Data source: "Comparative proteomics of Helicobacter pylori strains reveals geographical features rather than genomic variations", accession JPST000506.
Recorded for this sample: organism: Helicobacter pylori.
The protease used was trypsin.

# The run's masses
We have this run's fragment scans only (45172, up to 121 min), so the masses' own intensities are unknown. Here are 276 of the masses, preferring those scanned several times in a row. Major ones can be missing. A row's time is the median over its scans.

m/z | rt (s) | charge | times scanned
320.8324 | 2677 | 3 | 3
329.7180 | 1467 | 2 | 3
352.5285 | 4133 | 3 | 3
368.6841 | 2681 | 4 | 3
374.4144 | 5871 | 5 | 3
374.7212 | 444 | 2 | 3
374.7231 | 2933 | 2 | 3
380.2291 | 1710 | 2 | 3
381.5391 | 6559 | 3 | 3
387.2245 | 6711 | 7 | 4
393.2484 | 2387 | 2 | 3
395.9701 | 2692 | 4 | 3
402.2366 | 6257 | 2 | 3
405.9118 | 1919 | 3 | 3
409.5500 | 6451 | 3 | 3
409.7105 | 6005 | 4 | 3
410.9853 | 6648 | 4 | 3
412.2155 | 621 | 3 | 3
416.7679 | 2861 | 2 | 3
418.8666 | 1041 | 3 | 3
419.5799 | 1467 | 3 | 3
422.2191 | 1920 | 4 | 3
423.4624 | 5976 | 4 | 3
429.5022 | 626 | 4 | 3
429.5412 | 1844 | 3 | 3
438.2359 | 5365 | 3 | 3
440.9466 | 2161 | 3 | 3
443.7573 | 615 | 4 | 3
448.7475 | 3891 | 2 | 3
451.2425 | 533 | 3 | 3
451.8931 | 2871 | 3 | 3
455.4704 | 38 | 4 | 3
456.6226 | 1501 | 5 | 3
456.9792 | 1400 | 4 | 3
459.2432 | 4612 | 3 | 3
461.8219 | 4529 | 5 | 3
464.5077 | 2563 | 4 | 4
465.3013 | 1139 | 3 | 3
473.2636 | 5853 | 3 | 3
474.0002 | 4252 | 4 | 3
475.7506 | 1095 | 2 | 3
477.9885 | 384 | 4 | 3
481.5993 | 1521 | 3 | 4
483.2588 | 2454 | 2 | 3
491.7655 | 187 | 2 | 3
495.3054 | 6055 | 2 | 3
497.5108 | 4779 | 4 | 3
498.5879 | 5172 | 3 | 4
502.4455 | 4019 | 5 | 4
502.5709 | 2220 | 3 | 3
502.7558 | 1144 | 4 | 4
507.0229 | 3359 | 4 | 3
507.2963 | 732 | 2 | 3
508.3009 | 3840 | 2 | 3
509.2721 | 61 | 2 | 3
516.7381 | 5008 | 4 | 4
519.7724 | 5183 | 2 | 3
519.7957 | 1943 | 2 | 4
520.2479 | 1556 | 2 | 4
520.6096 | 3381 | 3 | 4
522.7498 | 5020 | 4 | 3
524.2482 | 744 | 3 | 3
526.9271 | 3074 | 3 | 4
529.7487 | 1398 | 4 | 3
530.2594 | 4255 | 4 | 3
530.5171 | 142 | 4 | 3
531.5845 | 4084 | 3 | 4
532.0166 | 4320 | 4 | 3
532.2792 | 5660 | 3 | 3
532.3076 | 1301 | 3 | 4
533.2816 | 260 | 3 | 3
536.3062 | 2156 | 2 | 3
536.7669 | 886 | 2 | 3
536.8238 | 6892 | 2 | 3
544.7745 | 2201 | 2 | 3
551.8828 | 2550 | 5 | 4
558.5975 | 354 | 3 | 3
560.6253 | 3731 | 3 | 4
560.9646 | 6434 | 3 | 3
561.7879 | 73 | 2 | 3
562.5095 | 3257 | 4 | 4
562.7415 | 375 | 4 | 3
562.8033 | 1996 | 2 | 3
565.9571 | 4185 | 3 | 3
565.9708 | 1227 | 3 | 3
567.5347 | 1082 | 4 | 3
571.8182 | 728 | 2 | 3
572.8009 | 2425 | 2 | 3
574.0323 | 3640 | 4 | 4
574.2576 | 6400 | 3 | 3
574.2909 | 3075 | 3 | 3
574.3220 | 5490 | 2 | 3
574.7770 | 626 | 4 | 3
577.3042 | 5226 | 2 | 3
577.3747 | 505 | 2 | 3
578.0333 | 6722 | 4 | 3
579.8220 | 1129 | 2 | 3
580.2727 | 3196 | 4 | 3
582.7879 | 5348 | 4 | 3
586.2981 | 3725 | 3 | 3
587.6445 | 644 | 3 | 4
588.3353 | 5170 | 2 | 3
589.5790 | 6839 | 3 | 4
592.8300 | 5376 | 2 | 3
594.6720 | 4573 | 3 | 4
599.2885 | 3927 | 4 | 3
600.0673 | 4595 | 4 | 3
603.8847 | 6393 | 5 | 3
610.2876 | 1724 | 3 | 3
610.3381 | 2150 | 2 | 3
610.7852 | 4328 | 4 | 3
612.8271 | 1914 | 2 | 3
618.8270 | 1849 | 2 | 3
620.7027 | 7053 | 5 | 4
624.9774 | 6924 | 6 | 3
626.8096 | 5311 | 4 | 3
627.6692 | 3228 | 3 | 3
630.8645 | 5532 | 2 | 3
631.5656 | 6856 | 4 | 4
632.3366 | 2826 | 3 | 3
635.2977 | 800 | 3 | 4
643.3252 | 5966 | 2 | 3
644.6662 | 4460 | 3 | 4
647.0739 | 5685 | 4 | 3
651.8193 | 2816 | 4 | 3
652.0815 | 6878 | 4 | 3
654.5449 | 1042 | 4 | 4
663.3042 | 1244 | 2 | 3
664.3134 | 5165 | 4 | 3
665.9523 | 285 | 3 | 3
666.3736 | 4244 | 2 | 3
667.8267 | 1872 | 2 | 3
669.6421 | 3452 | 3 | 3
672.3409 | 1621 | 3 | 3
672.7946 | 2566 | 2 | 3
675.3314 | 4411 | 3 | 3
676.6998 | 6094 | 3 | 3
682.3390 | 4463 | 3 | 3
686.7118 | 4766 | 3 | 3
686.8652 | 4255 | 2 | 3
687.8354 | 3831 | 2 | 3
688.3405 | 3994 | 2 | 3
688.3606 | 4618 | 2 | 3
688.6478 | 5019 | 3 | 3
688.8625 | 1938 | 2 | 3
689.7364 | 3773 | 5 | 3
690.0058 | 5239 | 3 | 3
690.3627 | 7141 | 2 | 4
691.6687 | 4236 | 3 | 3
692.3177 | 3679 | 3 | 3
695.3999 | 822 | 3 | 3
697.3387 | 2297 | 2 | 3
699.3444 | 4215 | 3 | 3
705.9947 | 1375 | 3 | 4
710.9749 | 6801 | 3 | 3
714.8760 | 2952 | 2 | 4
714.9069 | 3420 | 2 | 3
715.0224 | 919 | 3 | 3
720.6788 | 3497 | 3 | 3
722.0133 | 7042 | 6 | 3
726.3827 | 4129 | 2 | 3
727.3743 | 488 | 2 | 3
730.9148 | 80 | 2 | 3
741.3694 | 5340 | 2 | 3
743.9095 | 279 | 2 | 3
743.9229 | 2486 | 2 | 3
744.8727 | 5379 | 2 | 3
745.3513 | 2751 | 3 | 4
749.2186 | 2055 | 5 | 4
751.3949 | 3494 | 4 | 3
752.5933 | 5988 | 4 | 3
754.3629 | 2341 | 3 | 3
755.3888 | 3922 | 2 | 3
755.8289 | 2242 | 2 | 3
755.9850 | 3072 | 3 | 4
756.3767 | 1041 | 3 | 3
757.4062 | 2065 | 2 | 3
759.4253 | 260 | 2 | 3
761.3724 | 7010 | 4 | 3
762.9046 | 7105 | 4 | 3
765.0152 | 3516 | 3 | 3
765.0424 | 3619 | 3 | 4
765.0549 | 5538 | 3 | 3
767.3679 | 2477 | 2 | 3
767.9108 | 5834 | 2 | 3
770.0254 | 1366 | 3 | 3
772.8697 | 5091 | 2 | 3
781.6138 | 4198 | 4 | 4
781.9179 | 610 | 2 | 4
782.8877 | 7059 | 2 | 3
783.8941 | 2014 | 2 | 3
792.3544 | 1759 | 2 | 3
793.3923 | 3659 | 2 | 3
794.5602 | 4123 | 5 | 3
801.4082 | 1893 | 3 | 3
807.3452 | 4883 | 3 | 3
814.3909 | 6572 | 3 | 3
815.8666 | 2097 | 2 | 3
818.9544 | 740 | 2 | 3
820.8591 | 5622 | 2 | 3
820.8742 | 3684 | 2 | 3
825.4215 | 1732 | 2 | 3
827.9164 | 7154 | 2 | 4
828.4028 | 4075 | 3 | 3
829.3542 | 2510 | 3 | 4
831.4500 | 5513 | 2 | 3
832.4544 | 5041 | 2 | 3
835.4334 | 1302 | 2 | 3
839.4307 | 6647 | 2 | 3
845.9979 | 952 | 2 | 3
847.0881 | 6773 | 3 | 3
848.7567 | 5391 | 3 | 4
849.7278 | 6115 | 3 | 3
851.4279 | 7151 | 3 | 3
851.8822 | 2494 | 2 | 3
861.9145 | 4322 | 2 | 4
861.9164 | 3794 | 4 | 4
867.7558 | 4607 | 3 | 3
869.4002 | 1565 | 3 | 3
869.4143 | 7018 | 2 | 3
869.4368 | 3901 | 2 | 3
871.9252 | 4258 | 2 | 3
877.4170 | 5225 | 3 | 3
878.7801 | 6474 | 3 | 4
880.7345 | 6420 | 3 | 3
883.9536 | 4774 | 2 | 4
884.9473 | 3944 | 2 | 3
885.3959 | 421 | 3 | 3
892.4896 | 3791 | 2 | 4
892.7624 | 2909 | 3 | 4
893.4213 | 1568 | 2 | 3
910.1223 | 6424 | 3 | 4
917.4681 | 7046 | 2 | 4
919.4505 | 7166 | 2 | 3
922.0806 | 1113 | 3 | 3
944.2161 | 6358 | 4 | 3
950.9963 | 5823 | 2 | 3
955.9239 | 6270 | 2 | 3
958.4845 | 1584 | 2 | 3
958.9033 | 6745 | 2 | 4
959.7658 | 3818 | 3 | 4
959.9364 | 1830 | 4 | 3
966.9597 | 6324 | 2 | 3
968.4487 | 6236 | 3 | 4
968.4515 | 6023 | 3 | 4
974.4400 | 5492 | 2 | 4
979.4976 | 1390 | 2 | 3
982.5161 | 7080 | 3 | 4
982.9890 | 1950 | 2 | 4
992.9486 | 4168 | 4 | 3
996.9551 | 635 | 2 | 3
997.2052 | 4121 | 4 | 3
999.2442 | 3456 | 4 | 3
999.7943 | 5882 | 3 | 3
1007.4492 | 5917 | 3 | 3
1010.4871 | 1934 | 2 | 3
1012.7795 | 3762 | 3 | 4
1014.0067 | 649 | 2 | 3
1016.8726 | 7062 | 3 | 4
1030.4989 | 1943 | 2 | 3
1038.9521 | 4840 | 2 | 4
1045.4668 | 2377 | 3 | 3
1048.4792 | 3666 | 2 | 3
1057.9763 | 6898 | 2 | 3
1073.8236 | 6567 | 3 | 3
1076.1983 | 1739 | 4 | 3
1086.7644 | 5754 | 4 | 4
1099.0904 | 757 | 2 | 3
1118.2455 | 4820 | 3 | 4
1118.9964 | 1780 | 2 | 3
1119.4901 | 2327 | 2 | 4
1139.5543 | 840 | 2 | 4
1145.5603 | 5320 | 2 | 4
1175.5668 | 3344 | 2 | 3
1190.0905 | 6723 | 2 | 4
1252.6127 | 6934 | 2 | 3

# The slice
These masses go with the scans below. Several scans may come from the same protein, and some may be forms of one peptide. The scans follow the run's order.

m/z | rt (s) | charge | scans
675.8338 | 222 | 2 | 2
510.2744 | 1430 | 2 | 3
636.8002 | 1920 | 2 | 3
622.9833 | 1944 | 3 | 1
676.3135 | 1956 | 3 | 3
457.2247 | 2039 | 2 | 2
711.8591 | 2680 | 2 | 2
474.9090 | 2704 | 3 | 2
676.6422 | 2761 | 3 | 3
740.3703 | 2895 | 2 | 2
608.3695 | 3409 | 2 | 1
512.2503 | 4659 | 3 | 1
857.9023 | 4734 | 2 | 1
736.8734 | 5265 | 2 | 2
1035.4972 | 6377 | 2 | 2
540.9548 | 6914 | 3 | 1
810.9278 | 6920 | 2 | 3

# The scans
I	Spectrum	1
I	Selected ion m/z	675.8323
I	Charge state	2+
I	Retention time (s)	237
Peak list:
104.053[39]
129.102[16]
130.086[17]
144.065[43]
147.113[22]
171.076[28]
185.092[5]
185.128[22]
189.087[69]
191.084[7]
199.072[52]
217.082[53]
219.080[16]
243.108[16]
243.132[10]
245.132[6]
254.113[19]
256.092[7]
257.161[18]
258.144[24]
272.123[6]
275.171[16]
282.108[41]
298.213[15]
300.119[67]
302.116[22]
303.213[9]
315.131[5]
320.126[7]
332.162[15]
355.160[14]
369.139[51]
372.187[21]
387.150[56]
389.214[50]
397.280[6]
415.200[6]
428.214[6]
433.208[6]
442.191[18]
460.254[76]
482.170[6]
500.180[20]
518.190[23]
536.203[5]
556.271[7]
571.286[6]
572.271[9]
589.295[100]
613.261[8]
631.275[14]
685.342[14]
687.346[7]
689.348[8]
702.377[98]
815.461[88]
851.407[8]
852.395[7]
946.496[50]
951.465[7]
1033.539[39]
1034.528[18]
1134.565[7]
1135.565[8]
Annotated peaks: immonium M at 104.053 | y1-H2O at 129.102 | y1-NH3 at 130.086 | y1 at 147.113 | a2 at 189.087 | int(SM-CO) at 191.084 | b2-H2O at 199.072 | b2 at 217.082 | int(SM) at 219.080 | int(NQ) at 243.108 | int(IE) at 243.132 | int(ML) at 245.132 | y2-H2O at 257.161 | y2-NH3 at 258.144 | y2 at 275.171 | b3-H2O at 300.119 | int(TSM-H2O) at 302.116 | int(EAN) at 315.131 | int(TSM) at 320.126 | int(SML) at 332.162 | y3-NH3 at 372.187 | b4-H2O at 387.150 | y3 at 389.214 | int(IEAN) at 428.214 | y4 at 460.254 | b5-H2O at 518.190 | b5 at 536.203 | y5-H2O at 571.286 | y5-NH3 at 572.271 | y5 at 589.295 | b6-H2O at 631.275 | y6 at 702.377 | y7 at 815.461 | y8 at 946.496 | y9 at 1033.539
Rank 1: DTTSMLIEANQK (confident, 99%)

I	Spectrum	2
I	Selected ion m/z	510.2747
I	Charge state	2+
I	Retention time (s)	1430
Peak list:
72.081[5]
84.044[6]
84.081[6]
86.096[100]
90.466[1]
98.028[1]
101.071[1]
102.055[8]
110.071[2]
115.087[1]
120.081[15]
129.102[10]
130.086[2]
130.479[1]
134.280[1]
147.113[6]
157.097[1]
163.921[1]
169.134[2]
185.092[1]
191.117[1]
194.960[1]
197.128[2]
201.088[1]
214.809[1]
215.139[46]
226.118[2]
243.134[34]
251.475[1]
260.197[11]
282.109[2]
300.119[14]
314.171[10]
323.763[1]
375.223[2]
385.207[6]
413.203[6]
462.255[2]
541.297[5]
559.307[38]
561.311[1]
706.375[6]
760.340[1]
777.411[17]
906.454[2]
Annotated peaks: immonium E-H2O at 84.044 | immonium K-NH3 at 84.081 | immonium L/I at 86.096 | immonium E at 102.055 | immonium F at 120.081 | y1-H2O at 129.102 | y1-NH3 at 130.086 | y1 at 147.113 | int(PS-CO) at 157.097 | int(PS) at 185.092 | int(EA) at 201.088 | a2 at 215.139 | b2 at 243.134 | y2 at 260.197 | int(PSD-H2O) at 282.109 | int(PSD) at 300.119 | b3 at 314.171 | y3 at 375.223 | int(PSDL) at 413.203 | y4 at 462.255 | y5-H2O at 541.297 | y5 at 559.307 | y6 at 706.375 | y7 at 777.411 | y8 at 906.454
Rank 1: LEAFPSDLK (confident, 99%)

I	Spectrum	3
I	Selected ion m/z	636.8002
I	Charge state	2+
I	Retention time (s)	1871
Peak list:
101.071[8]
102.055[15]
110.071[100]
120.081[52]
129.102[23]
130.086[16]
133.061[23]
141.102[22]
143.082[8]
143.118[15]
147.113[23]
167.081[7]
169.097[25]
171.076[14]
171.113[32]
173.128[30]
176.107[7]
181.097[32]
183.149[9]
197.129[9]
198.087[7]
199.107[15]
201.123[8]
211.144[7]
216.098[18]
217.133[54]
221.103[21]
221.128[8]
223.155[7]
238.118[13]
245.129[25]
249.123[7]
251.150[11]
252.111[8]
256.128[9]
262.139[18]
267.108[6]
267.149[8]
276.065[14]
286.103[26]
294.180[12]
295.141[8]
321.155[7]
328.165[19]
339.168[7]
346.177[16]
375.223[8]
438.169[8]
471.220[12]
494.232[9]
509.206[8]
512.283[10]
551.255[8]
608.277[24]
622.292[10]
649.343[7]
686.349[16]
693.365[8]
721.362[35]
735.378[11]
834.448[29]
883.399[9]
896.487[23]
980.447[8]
Annotated peaks: immonium Q at 101.071 | immonium F at 120.081 | y1-H2O at 129.102 | y1-NH3 at 130.086 | y1 at 147.113 | b2 at 276.065 | y2 at 294.180 | y5 at 686.349 | y7 at 896.487
Rank 1: DC[+57.0215]TPIYQTFK (probable, 90%)

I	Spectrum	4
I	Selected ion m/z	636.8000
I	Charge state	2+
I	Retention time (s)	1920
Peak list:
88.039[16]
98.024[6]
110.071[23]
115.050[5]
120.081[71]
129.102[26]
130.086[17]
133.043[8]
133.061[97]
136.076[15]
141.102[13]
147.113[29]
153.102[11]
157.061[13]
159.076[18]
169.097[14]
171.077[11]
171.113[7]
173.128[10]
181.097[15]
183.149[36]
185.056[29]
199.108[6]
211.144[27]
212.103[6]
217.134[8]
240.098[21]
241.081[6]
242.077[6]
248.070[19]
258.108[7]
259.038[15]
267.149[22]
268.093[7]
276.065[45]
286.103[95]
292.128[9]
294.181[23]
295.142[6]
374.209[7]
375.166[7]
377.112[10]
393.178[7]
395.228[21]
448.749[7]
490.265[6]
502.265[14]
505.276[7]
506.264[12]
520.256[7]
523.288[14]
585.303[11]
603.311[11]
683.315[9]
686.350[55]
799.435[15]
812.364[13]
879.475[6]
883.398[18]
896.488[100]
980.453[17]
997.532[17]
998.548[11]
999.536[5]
The same precursor as scan 3. Shared peaks include scan 3's b2, y1, y2, y5 and y7.
Annotated peaks: a1 at 88.039 | immonium F at 120.081 | y1-H2O at 129.102 | y1-NH3 at 130.086 | immonium C(cam) at 133.043 | immonium Y at 136.076 | y1 at 147.113 | int(TP-CO) at 171.113 | int(TP-H2O) at 181.097 | int(PI-CO) at 183.149 | int(TP) at 199.108 | int(PI) at 211.144 | a2 at 248.070 | b2 at 276.065 | int(YQ) at 292.128 | y2 at 294.181 | int(PIY) at 374.209 | int(YQT-H2O) at 375.166 | b3 at 377.112 | int(YQT) at 393.178 | y3 at 395.228 | y7++ at 448.749 | y8-H2O++ at 490.265 | int(PIYQ) at 502.265 | y4-H2O at 505.276 | y4-NH3 at 506.264 | y4 at 523.288 | int(PIYQT) at 603.311 | y5 at 686.350 | y6 at 799.435 | y7 at 896.488 | y8 at 997.532
Rank 1: DC[+57.0215]TPIYQTFK (confident, 99%)

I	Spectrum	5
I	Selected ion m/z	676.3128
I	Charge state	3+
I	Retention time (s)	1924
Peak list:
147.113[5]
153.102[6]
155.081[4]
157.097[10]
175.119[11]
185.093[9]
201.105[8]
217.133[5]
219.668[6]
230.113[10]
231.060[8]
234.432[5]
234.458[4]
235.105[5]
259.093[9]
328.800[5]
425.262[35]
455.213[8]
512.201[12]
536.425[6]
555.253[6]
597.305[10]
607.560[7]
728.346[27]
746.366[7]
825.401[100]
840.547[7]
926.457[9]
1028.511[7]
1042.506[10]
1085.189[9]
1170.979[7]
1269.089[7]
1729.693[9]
Annotated peaks: int(GP) at 155.081 | b2 at 157.097 | y1 at 175.119 | int(PS) at 185.093 | y3 at 425.262 | y8-NH3++ at 455.213 | b6-NH3 at 555.253 | y5 at 597.305 | y6 at 728.346 | y7 at 825.401 | y8 at 926.457
Rank 1: VGNGPFPSEDTTPMGDHLR (probable, 90%)

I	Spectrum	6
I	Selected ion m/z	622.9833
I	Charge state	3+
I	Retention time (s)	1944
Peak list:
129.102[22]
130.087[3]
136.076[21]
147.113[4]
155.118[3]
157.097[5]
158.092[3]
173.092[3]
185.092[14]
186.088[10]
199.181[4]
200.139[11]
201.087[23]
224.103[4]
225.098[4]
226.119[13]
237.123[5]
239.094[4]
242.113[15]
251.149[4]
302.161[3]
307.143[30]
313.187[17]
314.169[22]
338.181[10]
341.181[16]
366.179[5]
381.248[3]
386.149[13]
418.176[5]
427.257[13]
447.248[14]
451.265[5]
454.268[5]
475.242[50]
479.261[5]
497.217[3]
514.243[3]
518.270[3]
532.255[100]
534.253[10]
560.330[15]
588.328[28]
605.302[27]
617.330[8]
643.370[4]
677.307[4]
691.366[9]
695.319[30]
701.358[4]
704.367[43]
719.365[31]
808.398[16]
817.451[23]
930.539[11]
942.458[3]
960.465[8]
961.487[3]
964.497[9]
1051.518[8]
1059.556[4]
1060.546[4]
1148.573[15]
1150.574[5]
Annotated peaks: y1-H2O at 129.102 | y1-NH3 at 130.087 | immonium Y at 136.076 | y1 at 147.113 | int(GV) at 157.097 | int(PS) at 185.092 | int(PSG-H2O) at 224.103 | b2 at 225.098 | int(PQ) at 226.119 | int(PSG) at 242.113 | int(LH) at 251.149 | y2 at 307.143 | b3 at 338.181 | int(PSGV) at 341.181 | int(PQC[+57.0215]) at 386.149 | y3-NH3 at 418.176 | a4 at 447.248 | int(SLHL) at 451.265 | int(PSGVL) at 454.268 | b4 at 475.242 | y4-H2O at 514.243 | y4 at 532.255 | a5 at 560.330 | b5 at 588.328 | int(PSGVLY) at 617.330 | a6 at 691.366 | y5 at 695.319 | b6-H2O at 701.358 | b6 at 719.365 | y6 at 808.398 | b9-H2O at 942.458 | b9 at 960.465 | y8 at 964.497 | y9 at 1051.518 | y10 at 1148.573
Rank 1: HSLHLMPSGVLYPQC[+57.0215]K (confident, 99%)
Further peaks fit a co-eluting peptide: EALLIVSASGGAR, 2+, precursor 622.35. Ions: b2 at 201.087 | b3 at 314.169 | b4 at 427.257 | y6 at 518.270 | y7 at 605.302 | y8 at 704.367 | y9 at 817.451 | y10 at 930.539

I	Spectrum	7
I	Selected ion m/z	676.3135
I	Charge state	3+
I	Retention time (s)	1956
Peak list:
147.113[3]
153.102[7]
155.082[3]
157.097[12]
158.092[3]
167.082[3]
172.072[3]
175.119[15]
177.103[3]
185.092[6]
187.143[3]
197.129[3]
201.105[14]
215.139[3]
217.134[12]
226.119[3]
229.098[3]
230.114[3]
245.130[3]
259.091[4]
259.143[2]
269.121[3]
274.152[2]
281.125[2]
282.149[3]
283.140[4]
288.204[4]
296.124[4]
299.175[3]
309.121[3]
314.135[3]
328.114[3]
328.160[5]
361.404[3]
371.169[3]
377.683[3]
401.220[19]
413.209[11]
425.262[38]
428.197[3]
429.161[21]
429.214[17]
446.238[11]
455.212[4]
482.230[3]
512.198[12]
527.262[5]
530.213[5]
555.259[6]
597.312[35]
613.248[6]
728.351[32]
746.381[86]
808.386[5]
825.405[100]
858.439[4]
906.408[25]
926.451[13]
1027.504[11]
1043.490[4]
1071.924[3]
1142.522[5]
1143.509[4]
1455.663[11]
Same precursor as scan 5. Recurring here: that scan's b2, y1, y3, y5, y6, y7 and y8.
Annotated peaks: int(GP) at 155.082 | b2 at 157.097 | y1-NH3 at 158.092 | int(PS-H2O) at 167.082 | int(GN) at 172.072 | y1 at 175.119 | int(PS) at 185.092 | int(PM-CO) at 201.105 | int(PF-CO) at 217.134 | int(PM) at 229.098 | int(PF) at 245.130 | y2 at 288.204 | int(PSE-H2O) at 296.124 | int(PSE) at 314.135 | b4 at 328.160 | y7++ at 413.209 | y3 at 425.262 | int(PSED) at 429.161 | int(PFPS) at 429.214 | y8-NH3++ at 455.212 | int(PSEDT) at 530.213 | b6-NH3 at 555.259 | y5 at 597.312 | y6 at 728.351 | y7-NH3 at 808.386 | y7 at 825.405 | y8 at 926.451 | y9 at 1027.504 | y10 at 1142.522 | y13 at 1455.663
Rank 1: VGNGPFPSEDTTPMGDHLR (confident, 99%)

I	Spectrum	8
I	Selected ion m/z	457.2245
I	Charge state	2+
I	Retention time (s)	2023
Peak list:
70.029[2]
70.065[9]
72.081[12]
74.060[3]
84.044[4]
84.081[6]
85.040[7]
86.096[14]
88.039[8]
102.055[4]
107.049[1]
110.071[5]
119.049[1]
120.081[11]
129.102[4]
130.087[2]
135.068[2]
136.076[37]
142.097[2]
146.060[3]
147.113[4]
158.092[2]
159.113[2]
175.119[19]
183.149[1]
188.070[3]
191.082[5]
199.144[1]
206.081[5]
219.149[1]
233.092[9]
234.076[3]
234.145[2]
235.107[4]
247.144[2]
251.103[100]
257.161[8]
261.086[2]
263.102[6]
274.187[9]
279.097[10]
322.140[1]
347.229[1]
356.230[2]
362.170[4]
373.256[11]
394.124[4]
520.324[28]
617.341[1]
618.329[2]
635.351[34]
Annotated peaks: immonium V at 72.081 | a1 at 88.039 | immonium F at 120.081 | immonium Y at 136.076 | y1-NH3 at 158.092 | y1 at 175.119 | int(VV) at 199.144 | int(FV-CO) at 219.149 | int(DF-CO) at 235.107 | int(FV) at 247.144 | a2 at 251.103 | y2-NH3 at 257.161 | b2-H2O at 261.086 | int(DF) at 263.102 | y2 at 274.187 | b2 at 279.097 | y3-NH3 at 356.230 | int(DFV) at 362.170 | y3 at 373.256 | b3 at 394.124 | y4 at 520.324 | y5-H2O at 617.341 | y5-NH3 at 618.329 | y5 at 635.351
Rank 1: DYDFVVR (confident, 99%)

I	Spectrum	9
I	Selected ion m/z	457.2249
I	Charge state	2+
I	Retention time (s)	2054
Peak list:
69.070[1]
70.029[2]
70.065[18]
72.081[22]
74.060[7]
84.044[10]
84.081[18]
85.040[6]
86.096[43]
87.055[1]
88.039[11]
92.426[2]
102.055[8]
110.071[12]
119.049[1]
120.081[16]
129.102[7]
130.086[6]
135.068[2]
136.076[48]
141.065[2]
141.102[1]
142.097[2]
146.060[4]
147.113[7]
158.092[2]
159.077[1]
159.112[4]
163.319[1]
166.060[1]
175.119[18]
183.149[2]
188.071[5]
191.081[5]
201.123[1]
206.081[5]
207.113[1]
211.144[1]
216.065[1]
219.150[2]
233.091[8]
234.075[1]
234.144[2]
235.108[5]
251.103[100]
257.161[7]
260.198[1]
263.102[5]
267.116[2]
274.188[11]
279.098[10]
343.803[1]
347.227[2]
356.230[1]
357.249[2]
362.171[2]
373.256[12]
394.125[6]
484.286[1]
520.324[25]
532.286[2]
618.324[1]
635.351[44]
Same precursor as scan 8. Shared peaks include scan 8's b2, b3, y1, y2, y3, y4 and y5.
Annotated peaks: immonium V at 72.081 | a1 at 88.039 | immonium F at 120.081 | immonium Y at 136.076 | y1-NH3 at 158.092 | y1 at 175.119 | int(DF-CO) at 235.108 | a2 at 251.103 | y2-NH3 at 257.161 | int(DF) at 263.102 | y2 at 274.188 | b2 at 279.098 | y3-NH3 at 356.230 | int(DFV) at 362.171 | y3 at 373.256 | b3 at 394.125 | y4 at 520.324 | y5-NH3 at 618.324 | y5 at 635.351
Rank 1: DYDFVVR (confident, 99%)

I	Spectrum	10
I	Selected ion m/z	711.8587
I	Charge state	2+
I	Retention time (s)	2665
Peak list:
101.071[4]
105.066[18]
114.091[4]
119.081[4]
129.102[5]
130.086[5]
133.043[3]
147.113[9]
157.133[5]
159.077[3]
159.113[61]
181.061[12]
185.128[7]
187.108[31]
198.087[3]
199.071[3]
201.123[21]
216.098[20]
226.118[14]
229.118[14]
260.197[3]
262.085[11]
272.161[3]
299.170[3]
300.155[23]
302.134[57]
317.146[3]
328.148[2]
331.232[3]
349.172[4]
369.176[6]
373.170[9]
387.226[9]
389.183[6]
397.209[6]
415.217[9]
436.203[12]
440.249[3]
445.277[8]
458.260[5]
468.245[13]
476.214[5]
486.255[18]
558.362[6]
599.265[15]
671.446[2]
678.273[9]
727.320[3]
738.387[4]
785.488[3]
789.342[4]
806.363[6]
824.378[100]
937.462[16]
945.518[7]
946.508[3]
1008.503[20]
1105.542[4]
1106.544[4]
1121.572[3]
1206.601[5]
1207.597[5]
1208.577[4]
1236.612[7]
Annotated peaks: immonium Q at 101.071 | y1-H2O at 129.102 | y1-NH3 at 130.086 | y1 at 147.113 | int(IA-CO) at 157.133 | a2 at 159.113 | int(IA) at 185.128 | b2 at 187.108 | int(DI-CO) at 201.123 | int(PQ) at 226.118 | int(DI) at 229.118 | int(DIA) at 300.155 | b3 at 302.134 | y3 at 349.172 | a4 at 387.226 | int(PQY) at 389.183 | b4-H2O at 397.209 | b4 at 415.217 | y4 at 436.203 | a5 at 458.260 | b5-H2O at 468.245 | int(PQYS) at 476.214 | b5 at 486.255 | y5 at 599.265 | int(PQYSSD) at 678.273 | y6 at 727.320 | y7-H2O at 806.363 | y7 at 824.378 | y8 at 937.462 | y9 at 1008.503 | y11 at 1236.612
Rank 1: SVDIAIPQYSSDK (confident, 99%)

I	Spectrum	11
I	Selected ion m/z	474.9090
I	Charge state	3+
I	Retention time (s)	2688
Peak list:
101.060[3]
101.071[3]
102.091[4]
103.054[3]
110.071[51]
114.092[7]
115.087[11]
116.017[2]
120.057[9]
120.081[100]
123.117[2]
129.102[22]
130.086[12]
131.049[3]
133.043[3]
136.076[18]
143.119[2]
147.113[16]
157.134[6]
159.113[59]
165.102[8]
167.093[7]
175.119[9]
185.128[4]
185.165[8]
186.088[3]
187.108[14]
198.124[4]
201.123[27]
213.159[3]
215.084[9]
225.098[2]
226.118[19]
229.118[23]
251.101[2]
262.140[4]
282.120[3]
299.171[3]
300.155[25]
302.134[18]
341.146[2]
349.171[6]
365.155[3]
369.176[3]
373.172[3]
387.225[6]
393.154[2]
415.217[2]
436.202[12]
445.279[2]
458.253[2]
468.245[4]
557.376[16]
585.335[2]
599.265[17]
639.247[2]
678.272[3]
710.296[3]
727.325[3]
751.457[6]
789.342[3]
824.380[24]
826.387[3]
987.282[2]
The same neutral mass as scan 10, at another charge and at about the same time. The peaks in common include scan 10's b3, b4, y1, y3, y4, y5, y6 and y7.
Annotated peaks: immonium Q at 101.071 | y1-H2O at 129.102 | y1-NH3 at 130.086 | immonium Y at 136.076 | y1 at 147.113 | a2 at 159.113 | b2 at 187.108 | y2 at 262.140 | int(DIA) at 300.155 | b3 at 302.134 | y3 at 349.171 | a4 at 387.225 | b4 at 415.217 | y4 at 436.202 | b5-H2O at 468.245 | y5 at 599.265 | int(PQYSSD) at 678.272 | y6-NH3 at 710.296 | y6 at 727.325 | y7 at 824.380
Rank 1: SVDIAIPQYSSDK (confident, 99%)

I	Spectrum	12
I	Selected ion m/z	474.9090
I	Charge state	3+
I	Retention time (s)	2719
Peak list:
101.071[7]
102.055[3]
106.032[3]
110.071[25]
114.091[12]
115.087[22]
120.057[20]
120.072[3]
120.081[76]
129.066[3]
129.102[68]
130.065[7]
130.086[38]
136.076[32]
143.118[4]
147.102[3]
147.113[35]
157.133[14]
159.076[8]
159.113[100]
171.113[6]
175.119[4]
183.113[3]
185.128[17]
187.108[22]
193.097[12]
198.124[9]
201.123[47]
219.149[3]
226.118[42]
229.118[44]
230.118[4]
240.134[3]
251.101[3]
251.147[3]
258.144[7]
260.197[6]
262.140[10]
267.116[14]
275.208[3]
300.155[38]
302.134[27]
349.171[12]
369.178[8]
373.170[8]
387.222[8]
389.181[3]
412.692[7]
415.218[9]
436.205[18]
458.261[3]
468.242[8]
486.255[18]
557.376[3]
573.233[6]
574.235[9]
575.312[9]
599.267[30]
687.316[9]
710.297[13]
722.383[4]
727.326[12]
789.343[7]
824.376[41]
Same precursor as scan 11. The peaks in common include that scan's b4, y1, y2, y3, y4, y5, y6 and y7.
Annotated peaks: immonium Q at 101.071 | y1-H2O at 129.102 | y1-NH3 at 130.086 | immonium Y at 136.076 | y1 at 147.113 | int(IA-CO) at 157.133 | a2 at 159.113 | int(IA) at 185.128 | b2 at 187.108 | int(PQ-CO) at 198.124 | int(DI-CO) at 201.123 | int(PQ) at 226.118 | int(DI) at 229.118 | int(YS) at 251.101 | y2 at 262.140 | int(DIA) at 300.155 | b3 at 302.134 | y3 at 349.171 | a4 at 387.222 | int(PQY) at 389.181 | y7++ at 412.692 | b4 at 415.218 | y4 at 436.205 | a5 at 458.261 | b5-H2O at 468.242 | b5 at 486.255 | y5 at 599.267 | y6-NH3 at 710.297 | y6 at 727.326 | y7 at 824.376
Rank 1: SVDIAIPQYSSDK (confident, 99%)

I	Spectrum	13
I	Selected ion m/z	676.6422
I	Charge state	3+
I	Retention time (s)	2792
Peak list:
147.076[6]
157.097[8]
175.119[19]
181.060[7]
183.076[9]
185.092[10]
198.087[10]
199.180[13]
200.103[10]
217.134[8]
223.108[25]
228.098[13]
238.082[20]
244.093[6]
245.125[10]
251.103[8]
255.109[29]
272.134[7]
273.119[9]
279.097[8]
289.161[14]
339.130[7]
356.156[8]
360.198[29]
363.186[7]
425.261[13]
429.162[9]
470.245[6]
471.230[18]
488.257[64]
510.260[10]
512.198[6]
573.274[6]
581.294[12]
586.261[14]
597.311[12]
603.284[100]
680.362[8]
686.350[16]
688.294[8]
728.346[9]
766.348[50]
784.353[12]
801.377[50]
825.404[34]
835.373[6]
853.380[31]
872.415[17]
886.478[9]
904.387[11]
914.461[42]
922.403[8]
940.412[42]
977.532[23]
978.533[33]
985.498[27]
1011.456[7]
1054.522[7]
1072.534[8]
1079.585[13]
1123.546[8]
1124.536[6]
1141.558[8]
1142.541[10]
Relative to scan 7, this peptide measures about 0.99 Da heavier. Recurring here: scan 7's b2, y1, y3, y5, y6 and y7.
Annotated peaks: b2 at 157.097 | y1 at 175.119 | y3 at 425.261 | y5 at 597.311 | y6 at 728.346 | y7 at 825.404
Rank 1: VGN[+0.9840]GPFPSEDTTPMGDHLR (probable, 85%)

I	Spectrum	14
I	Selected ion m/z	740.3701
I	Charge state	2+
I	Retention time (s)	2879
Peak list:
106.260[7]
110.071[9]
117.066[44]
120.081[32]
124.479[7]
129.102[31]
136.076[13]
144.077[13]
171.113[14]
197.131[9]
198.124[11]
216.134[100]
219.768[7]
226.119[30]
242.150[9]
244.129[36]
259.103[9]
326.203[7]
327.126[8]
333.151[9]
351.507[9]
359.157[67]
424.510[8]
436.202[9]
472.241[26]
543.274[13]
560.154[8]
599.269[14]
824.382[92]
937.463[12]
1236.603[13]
Relative to scan 11, the neutral mass is about 57.02 Da heavier. Shared peaks include that scan's y4, y5 and y7. Shifted by that mass: that scan's b2 to 244.129, b3 to 359.157, b4 to 472.241.
Annotated peaks: a1 at 117.066 | y1-H2O at 129.102 | immonium Y at 136.076 | a2 at 216.134 | b2-H2O at 226.119 | b2 at 244.129 | b3 at 359.157 | y4 at 436.202 | b4 at 472.241 | b5 at 543.274 | y5 at 599.269 | y7 at 824.382 | y8 at 937.463 | y11 at 1236.603
Rank 1: [+57.0215]-SVDIAIPQYSSDK (likely, 70%)

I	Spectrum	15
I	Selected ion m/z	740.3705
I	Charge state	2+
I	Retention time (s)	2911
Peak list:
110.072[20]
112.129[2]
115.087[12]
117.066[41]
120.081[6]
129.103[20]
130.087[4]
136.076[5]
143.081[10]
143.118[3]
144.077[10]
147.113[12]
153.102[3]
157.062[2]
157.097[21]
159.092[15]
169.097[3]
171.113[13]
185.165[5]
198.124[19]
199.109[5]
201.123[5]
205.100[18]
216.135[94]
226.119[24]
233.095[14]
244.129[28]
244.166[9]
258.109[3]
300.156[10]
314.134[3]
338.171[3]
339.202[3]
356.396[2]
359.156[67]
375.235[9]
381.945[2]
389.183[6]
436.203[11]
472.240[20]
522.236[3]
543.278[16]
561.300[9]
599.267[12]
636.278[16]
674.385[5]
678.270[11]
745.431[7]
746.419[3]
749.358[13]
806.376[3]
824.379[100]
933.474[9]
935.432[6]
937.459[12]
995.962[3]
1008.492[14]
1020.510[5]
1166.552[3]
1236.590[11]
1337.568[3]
Compared with scan 11, this peptide measures about 57.02 Da heavier. Shared peaks include that scan's y1, y4, y5 and y7. Shifted by that mass: scan 11's b2 to 244.129, b3 to 359.156, b4 to 472.240.
Annotated peaks: a1 at 117.066 | y1-H2O at 129.103 | y1-NH3 at 130.087 | immonium Y at 136.076 | y1 at 147.113 | a2 at 216.135 | b2-H2O at 226.119 | b2 at 244.129 | int(DIA) at 300.156 | int(IPQ) at 339.202 | b3 at 359.156 | int(PQY) at 389.183 | y4 at 436.203 | b4 at 472.240 | b5 at 543.278 | y10++ at 561.300 | y5 at 599.267 | int(PQYSSD) at 678.270 | y7 at 824.379 | y8 at 937.459 | y9 at 1008.492
Rank 1: [+57.0215]-SVDIAIPQYSSDK (likely, 75%)

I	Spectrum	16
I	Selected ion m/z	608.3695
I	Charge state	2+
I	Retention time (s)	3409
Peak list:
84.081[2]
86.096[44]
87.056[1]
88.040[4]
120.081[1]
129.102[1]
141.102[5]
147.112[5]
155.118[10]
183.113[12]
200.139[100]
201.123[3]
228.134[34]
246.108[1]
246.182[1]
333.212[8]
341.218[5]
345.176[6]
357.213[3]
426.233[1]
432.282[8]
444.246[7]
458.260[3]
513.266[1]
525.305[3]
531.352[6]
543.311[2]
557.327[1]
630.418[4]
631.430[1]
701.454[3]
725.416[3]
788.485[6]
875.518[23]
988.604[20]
Annotated peaks: immonium K-NH3 at 84.081 | immonium L/I at 86.096 | a1 at 87.056 | y1-H2O at 129.102 | y1 at 147.112 | int(IS-H2O) at 183.113 | a2 at 200.139 | int(IS) at 201.123 | b2 at 228.134 | int(SSA) at 246.108 | y2 at 246.182 | y3 at 333.212 | b3 at 341.218 | int(SSAV) at 345.176 | int(SAVV) at 357.213 | y4 at 432.282 | y5 at 531.352 | y6 at 630.418 | y7 at 701.454 | y8 at 788.485 | y9 at 875.518 | y10 at 988.604
Rank 1: NIISSAVVVSVK (confident, 99%)

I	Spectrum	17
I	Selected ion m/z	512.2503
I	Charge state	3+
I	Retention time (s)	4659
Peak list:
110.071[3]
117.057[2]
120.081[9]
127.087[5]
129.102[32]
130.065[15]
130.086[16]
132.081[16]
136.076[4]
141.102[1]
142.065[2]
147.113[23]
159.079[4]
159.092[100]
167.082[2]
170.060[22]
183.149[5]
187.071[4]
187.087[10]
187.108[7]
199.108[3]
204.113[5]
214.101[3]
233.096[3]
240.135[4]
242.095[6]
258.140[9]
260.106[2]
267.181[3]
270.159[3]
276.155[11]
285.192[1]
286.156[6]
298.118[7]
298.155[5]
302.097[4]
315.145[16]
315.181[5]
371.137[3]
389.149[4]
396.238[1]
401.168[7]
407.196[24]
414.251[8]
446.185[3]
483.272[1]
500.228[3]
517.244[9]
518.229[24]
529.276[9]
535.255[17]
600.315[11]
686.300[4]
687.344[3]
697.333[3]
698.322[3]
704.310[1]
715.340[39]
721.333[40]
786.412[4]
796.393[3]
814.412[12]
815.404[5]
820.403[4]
Annotated peaks: y1-H2O at 129.102 | y1-NH3 at 130.086 | y1 at 147.113 | immonium W at 159.092 | int(DA) at 187.071 | int(QM) at 260.106 | y2 at 276.155 | int(WV) at 286.156 | b2-NH3 at 298.155 | int(DAD) at 302.097 | int(WQ) at 315.145 | b2 at 315.181 | int(QME-H2O) at 371.137 | int(QME) at 389.149 | b3-H2O at 396.238 | int(VDAD) at 401.168 | y3 at 407.196 | b3 at 414.251 | int(WQM) at 446.185 | y4-H2O at 517.244 | y4-NH3 at 518.229 | b4 at 529.276 | y4 at 535.255 | b5 at 600.315 | b11-NH3++ at 686.300 | a6 at 687.344 | b6-H2O at 697.333 | y5-NH3 at 704.310 | b6 at 715.340 | y5 at 721.333 | a7 at 786.412 | b7-H2O at 796.393 | b7 at 814.412 | y6 at 820.403
Rank 1: KWVDADVWQMEK (confident, 99%)

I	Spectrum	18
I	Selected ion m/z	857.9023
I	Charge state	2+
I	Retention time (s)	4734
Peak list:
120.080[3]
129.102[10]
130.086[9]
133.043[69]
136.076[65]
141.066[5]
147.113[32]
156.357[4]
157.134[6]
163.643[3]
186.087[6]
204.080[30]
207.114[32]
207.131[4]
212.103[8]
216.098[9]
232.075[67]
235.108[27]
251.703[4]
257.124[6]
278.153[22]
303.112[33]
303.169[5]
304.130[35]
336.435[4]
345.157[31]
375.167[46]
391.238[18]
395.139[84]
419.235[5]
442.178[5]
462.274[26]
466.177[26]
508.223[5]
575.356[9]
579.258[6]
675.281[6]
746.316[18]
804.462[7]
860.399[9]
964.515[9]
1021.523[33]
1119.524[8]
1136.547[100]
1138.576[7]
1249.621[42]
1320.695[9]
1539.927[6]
Annotated peaks: y1-H2O at 129.102 | y1-NH3 at 130.086 | immonium C(cam) at 133.043 | immonium Y at 136.076 | y1 at 147.113 | int(AC[+57.0215]-CO) at 204.080 | a2 at 207.114 | int(AC[+57.0215]) at 232.075 | b2 at 235.108 | y2 at 278.153 | int(AC[+57.0215]A) at 303.112 | int(C[+57.0215]AL) at 345.157 | y3 at 391.238 | b3 at 395.139 | y4 at 462.274 | b4 at 466.177 | y5 at 575.356 | b5 at 579.258 | y7 at 804.462 | y9 at 1021.523 | y10-NH3 at 1119.524 | y10 at 1136.547 | y11 at 1249.621
Rank 1: YAC[+57.0215]ALN[+0.9840]GC[+57.0215]TQLALMK (probable, 90%)

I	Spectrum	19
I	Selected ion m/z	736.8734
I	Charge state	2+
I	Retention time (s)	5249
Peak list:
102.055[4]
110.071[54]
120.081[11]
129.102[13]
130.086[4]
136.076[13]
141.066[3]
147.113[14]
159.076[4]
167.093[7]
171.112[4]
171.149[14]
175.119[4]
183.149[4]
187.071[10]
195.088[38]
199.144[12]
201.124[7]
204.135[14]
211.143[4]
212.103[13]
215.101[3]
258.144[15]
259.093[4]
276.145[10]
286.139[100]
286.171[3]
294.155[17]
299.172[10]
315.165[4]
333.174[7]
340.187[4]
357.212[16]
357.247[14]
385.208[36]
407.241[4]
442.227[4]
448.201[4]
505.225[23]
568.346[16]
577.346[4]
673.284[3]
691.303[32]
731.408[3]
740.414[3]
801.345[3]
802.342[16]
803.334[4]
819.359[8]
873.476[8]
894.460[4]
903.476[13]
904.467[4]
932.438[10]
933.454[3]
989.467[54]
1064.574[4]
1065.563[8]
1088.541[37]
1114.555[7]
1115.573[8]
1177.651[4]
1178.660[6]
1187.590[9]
Annotated peaks: immonium E at 102.055 | y1-H2O at 129.102 | y1-NH3 at 130.086 | y1 at 147.113 | a2 at 159.076 | int(GI) at 171.112 | int(VV-CO) at 171.149 | b2 at 187.071 | int(VV) at 199.144 | y2 at 204.135 | int(DV) at 215.101 | a3 at 258.144 | b3 at 286.139 | int(GIQ) at 299.172 | y3-H2O at 315.165 | y3 at 333.174 | a4 at 357.212 | b4 at 385.208 | y4 at 448.201 | y5 at 505.225 | y6-H2O at 673.284 | y6 at 691.303 | y7-H2O at 801.345 | y7-NH3 at 802.342 | y7 at 819.359 | y8 at 932.438 | y9 at 989.467 | y10 at 1088.541 | y11 at 1187.590
Rank 1: ADVVVGIQWGDEGK (confident, 99%)

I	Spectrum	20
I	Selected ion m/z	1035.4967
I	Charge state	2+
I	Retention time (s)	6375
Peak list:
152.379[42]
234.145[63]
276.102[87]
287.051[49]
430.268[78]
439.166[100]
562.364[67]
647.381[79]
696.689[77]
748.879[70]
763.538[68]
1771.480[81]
Annotated peaks: y2 at 234.145 | b2 at 276.102 | y4 at 430.268 | b3 at 439.166
Rank 1: M[+15.9949]QYMGQLNDLEITSPVSK (possible, 60%)

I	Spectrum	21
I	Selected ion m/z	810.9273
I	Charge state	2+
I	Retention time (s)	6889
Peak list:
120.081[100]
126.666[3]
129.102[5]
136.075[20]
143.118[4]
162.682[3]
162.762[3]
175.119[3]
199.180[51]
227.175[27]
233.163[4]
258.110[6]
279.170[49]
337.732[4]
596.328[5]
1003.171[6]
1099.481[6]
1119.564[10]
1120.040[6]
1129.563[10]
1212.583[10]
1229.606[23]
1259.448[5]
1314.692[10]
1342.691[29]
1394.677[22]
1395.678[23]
Annotated peaks: immonium F at 120.081 | a2 at 199.180 | b2 at 227.175 | y2 at 279.170 | y9 at 1119.564 | b11-NH3 at 1212.583 | b11 at 1229.606 | a12 at 1314.692 | b12 at 1342.691 | y12 at 1394.677 | y12 isotope at 1395.678
Rank 1: LISTSPEREDTIFL (probable, 90%)

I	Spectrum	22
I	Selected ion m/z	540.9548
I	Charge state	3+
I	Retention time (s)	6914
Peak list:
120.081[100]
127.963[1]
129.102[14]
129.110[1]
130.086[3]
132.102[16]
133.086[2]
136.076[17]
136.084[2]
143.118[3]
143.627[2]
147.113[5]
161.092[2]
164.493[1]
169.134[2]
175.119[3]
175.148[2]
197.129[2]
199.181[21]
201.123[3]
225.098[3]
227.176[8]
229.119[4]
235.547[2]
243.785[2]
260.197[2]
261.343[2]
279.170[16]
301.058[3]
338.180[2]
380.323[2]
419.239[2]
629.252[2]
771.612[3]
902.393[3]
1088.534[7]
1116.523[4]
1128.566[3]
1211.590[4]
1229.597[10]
The same neutral mass as scan 21, in a different charge state and at about the same time. Shared peaks include scan 21's b2, b11 and y2.
Annotated peaks: immonium F at 120.081 | y1 at 132.102 | a2 at 199.181 | int(IS) at 201.123 | b2 at 227.176 | y2 at 279.170 | b11-H2O at 1211.590 | b11 at 1229.597
Rank 1: LISTSPEREDTIFL (probable, 90%)

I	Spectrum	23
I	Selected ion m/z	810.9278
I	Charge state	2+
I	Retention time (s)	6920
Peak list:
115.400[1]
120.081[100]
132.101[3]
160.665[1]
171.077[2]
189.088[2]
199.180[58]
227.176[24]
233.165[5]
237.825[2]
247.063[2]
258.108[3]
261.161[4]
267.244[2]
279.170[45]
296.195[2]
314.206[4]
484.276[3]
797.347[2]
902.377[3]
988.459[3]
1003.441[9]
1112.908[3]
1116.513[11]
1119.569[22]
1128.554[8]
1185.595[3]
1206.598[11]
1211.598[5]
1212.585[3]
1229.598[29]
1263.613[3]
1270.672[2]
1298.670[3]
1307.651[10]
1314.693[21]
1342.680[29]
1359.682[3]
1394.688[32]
The same precursor as scan 21. The peaks in common include scan 21's b2, b11, b12, y2, y9 and y12.
Annotated peaks: immonium F at 120.081 | y1 at 132.101 | int(ST-H2O) at 171.077 | int(ST) at 189.088 | a2 at 199.180 | b2 at 227.176 | y2-H2O at 261.161 | y2 at 279.170 | b3-H2O at 296.195 | b3 at 314.206 | b5-H2O at 484.276 | y9 at 1119.569 | b10 at 1128.554 | y10 at 1206.598 | b11-H2O at 1211.598 | b11-NH3 at 1212.585 | b11 at 1229.598 | y11 at 1307.651 | a12 at 1314.693 | b12 at 1342.680 | y12 at 1394.688
Rank 1: LISTSPEREDTIFL (confident, 99%)

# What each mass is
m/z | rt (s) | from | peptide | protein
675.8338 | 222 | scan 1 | DTTSMLIEANQK | purA
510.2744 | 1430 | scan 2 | LEAFPSDLK | purA
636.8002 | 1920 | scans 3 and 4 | DC[+57.0215]TPIYQTFK | purA
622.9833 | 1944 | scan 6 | HSLHLMPSGVLYPQC[+57.0215]K | a variant or close relative of purA
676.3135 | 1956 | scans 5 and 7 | VGNGPFPSEDTTPMGDHLR | purA
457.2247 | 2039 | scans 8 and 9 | DYDFVVR | purA
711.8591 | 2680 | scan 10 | SVDIAIPQYSSDK | Hydantoinase/oxoprolinase family protein (A0AAW8XF78)
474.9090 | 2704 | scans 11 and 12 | SVDIAIPQYSSDK | Hydantoinase/oxoprolinase family protein (A0AAW8XF78)
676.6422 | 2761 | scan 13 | VGN[+0.9840]GPFPSEDTTPMGDHLR | purA
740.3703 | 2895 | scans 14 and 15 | [+57.0215]-SVDIAIPQYSSDK (uncertain) | Hydantoinase/oxoprolinase family protein (A0AAW8XF78), if the peptide is right
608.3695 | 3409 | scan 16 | NIISSAVVVSVK | purA
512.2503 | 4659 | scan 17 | KWVDADVWQMEK | Hydantoinase/oxoprolinase family protein (A0AAW8XF78)
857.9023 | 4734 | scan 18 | YAC[+57.0215]ALN[+0.9840]GC[+57.0215]TQLALMK | purA
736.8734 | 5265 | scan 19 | ADVVVGIQWGDEGK | purA
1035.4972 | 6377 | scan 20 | M[+15.9949]QYMGQLNDLEITSPVSK (uncertain) | Hydantoinase/oxoprolinase family protein (A0AAW8XF78), if the peptide is right
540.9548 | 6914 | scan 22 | LISTSPEREDTIFL | purA
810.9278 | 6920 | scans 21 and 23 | LISTSPEREDTIFL | purA

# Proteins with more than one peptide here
- Scans 1, 2, 3, 4, 5, 6, 7, 8, 9, 13, 16, 18, 19, 21, 22 and 23: 10 peptides of Adenylosuccinate synthetase (purA, Q9ZMI1) or of its close relatives.
- Scans 10, 11, 12 and 17: 2 peptides of Hydantoinase/oxoprolinase family protein (RGC53_06750, A0AAW8XF78). These scans cover residues 512-524 and 660-671 of its 713 residues. Scans 14, 15 and 20 may belong here too.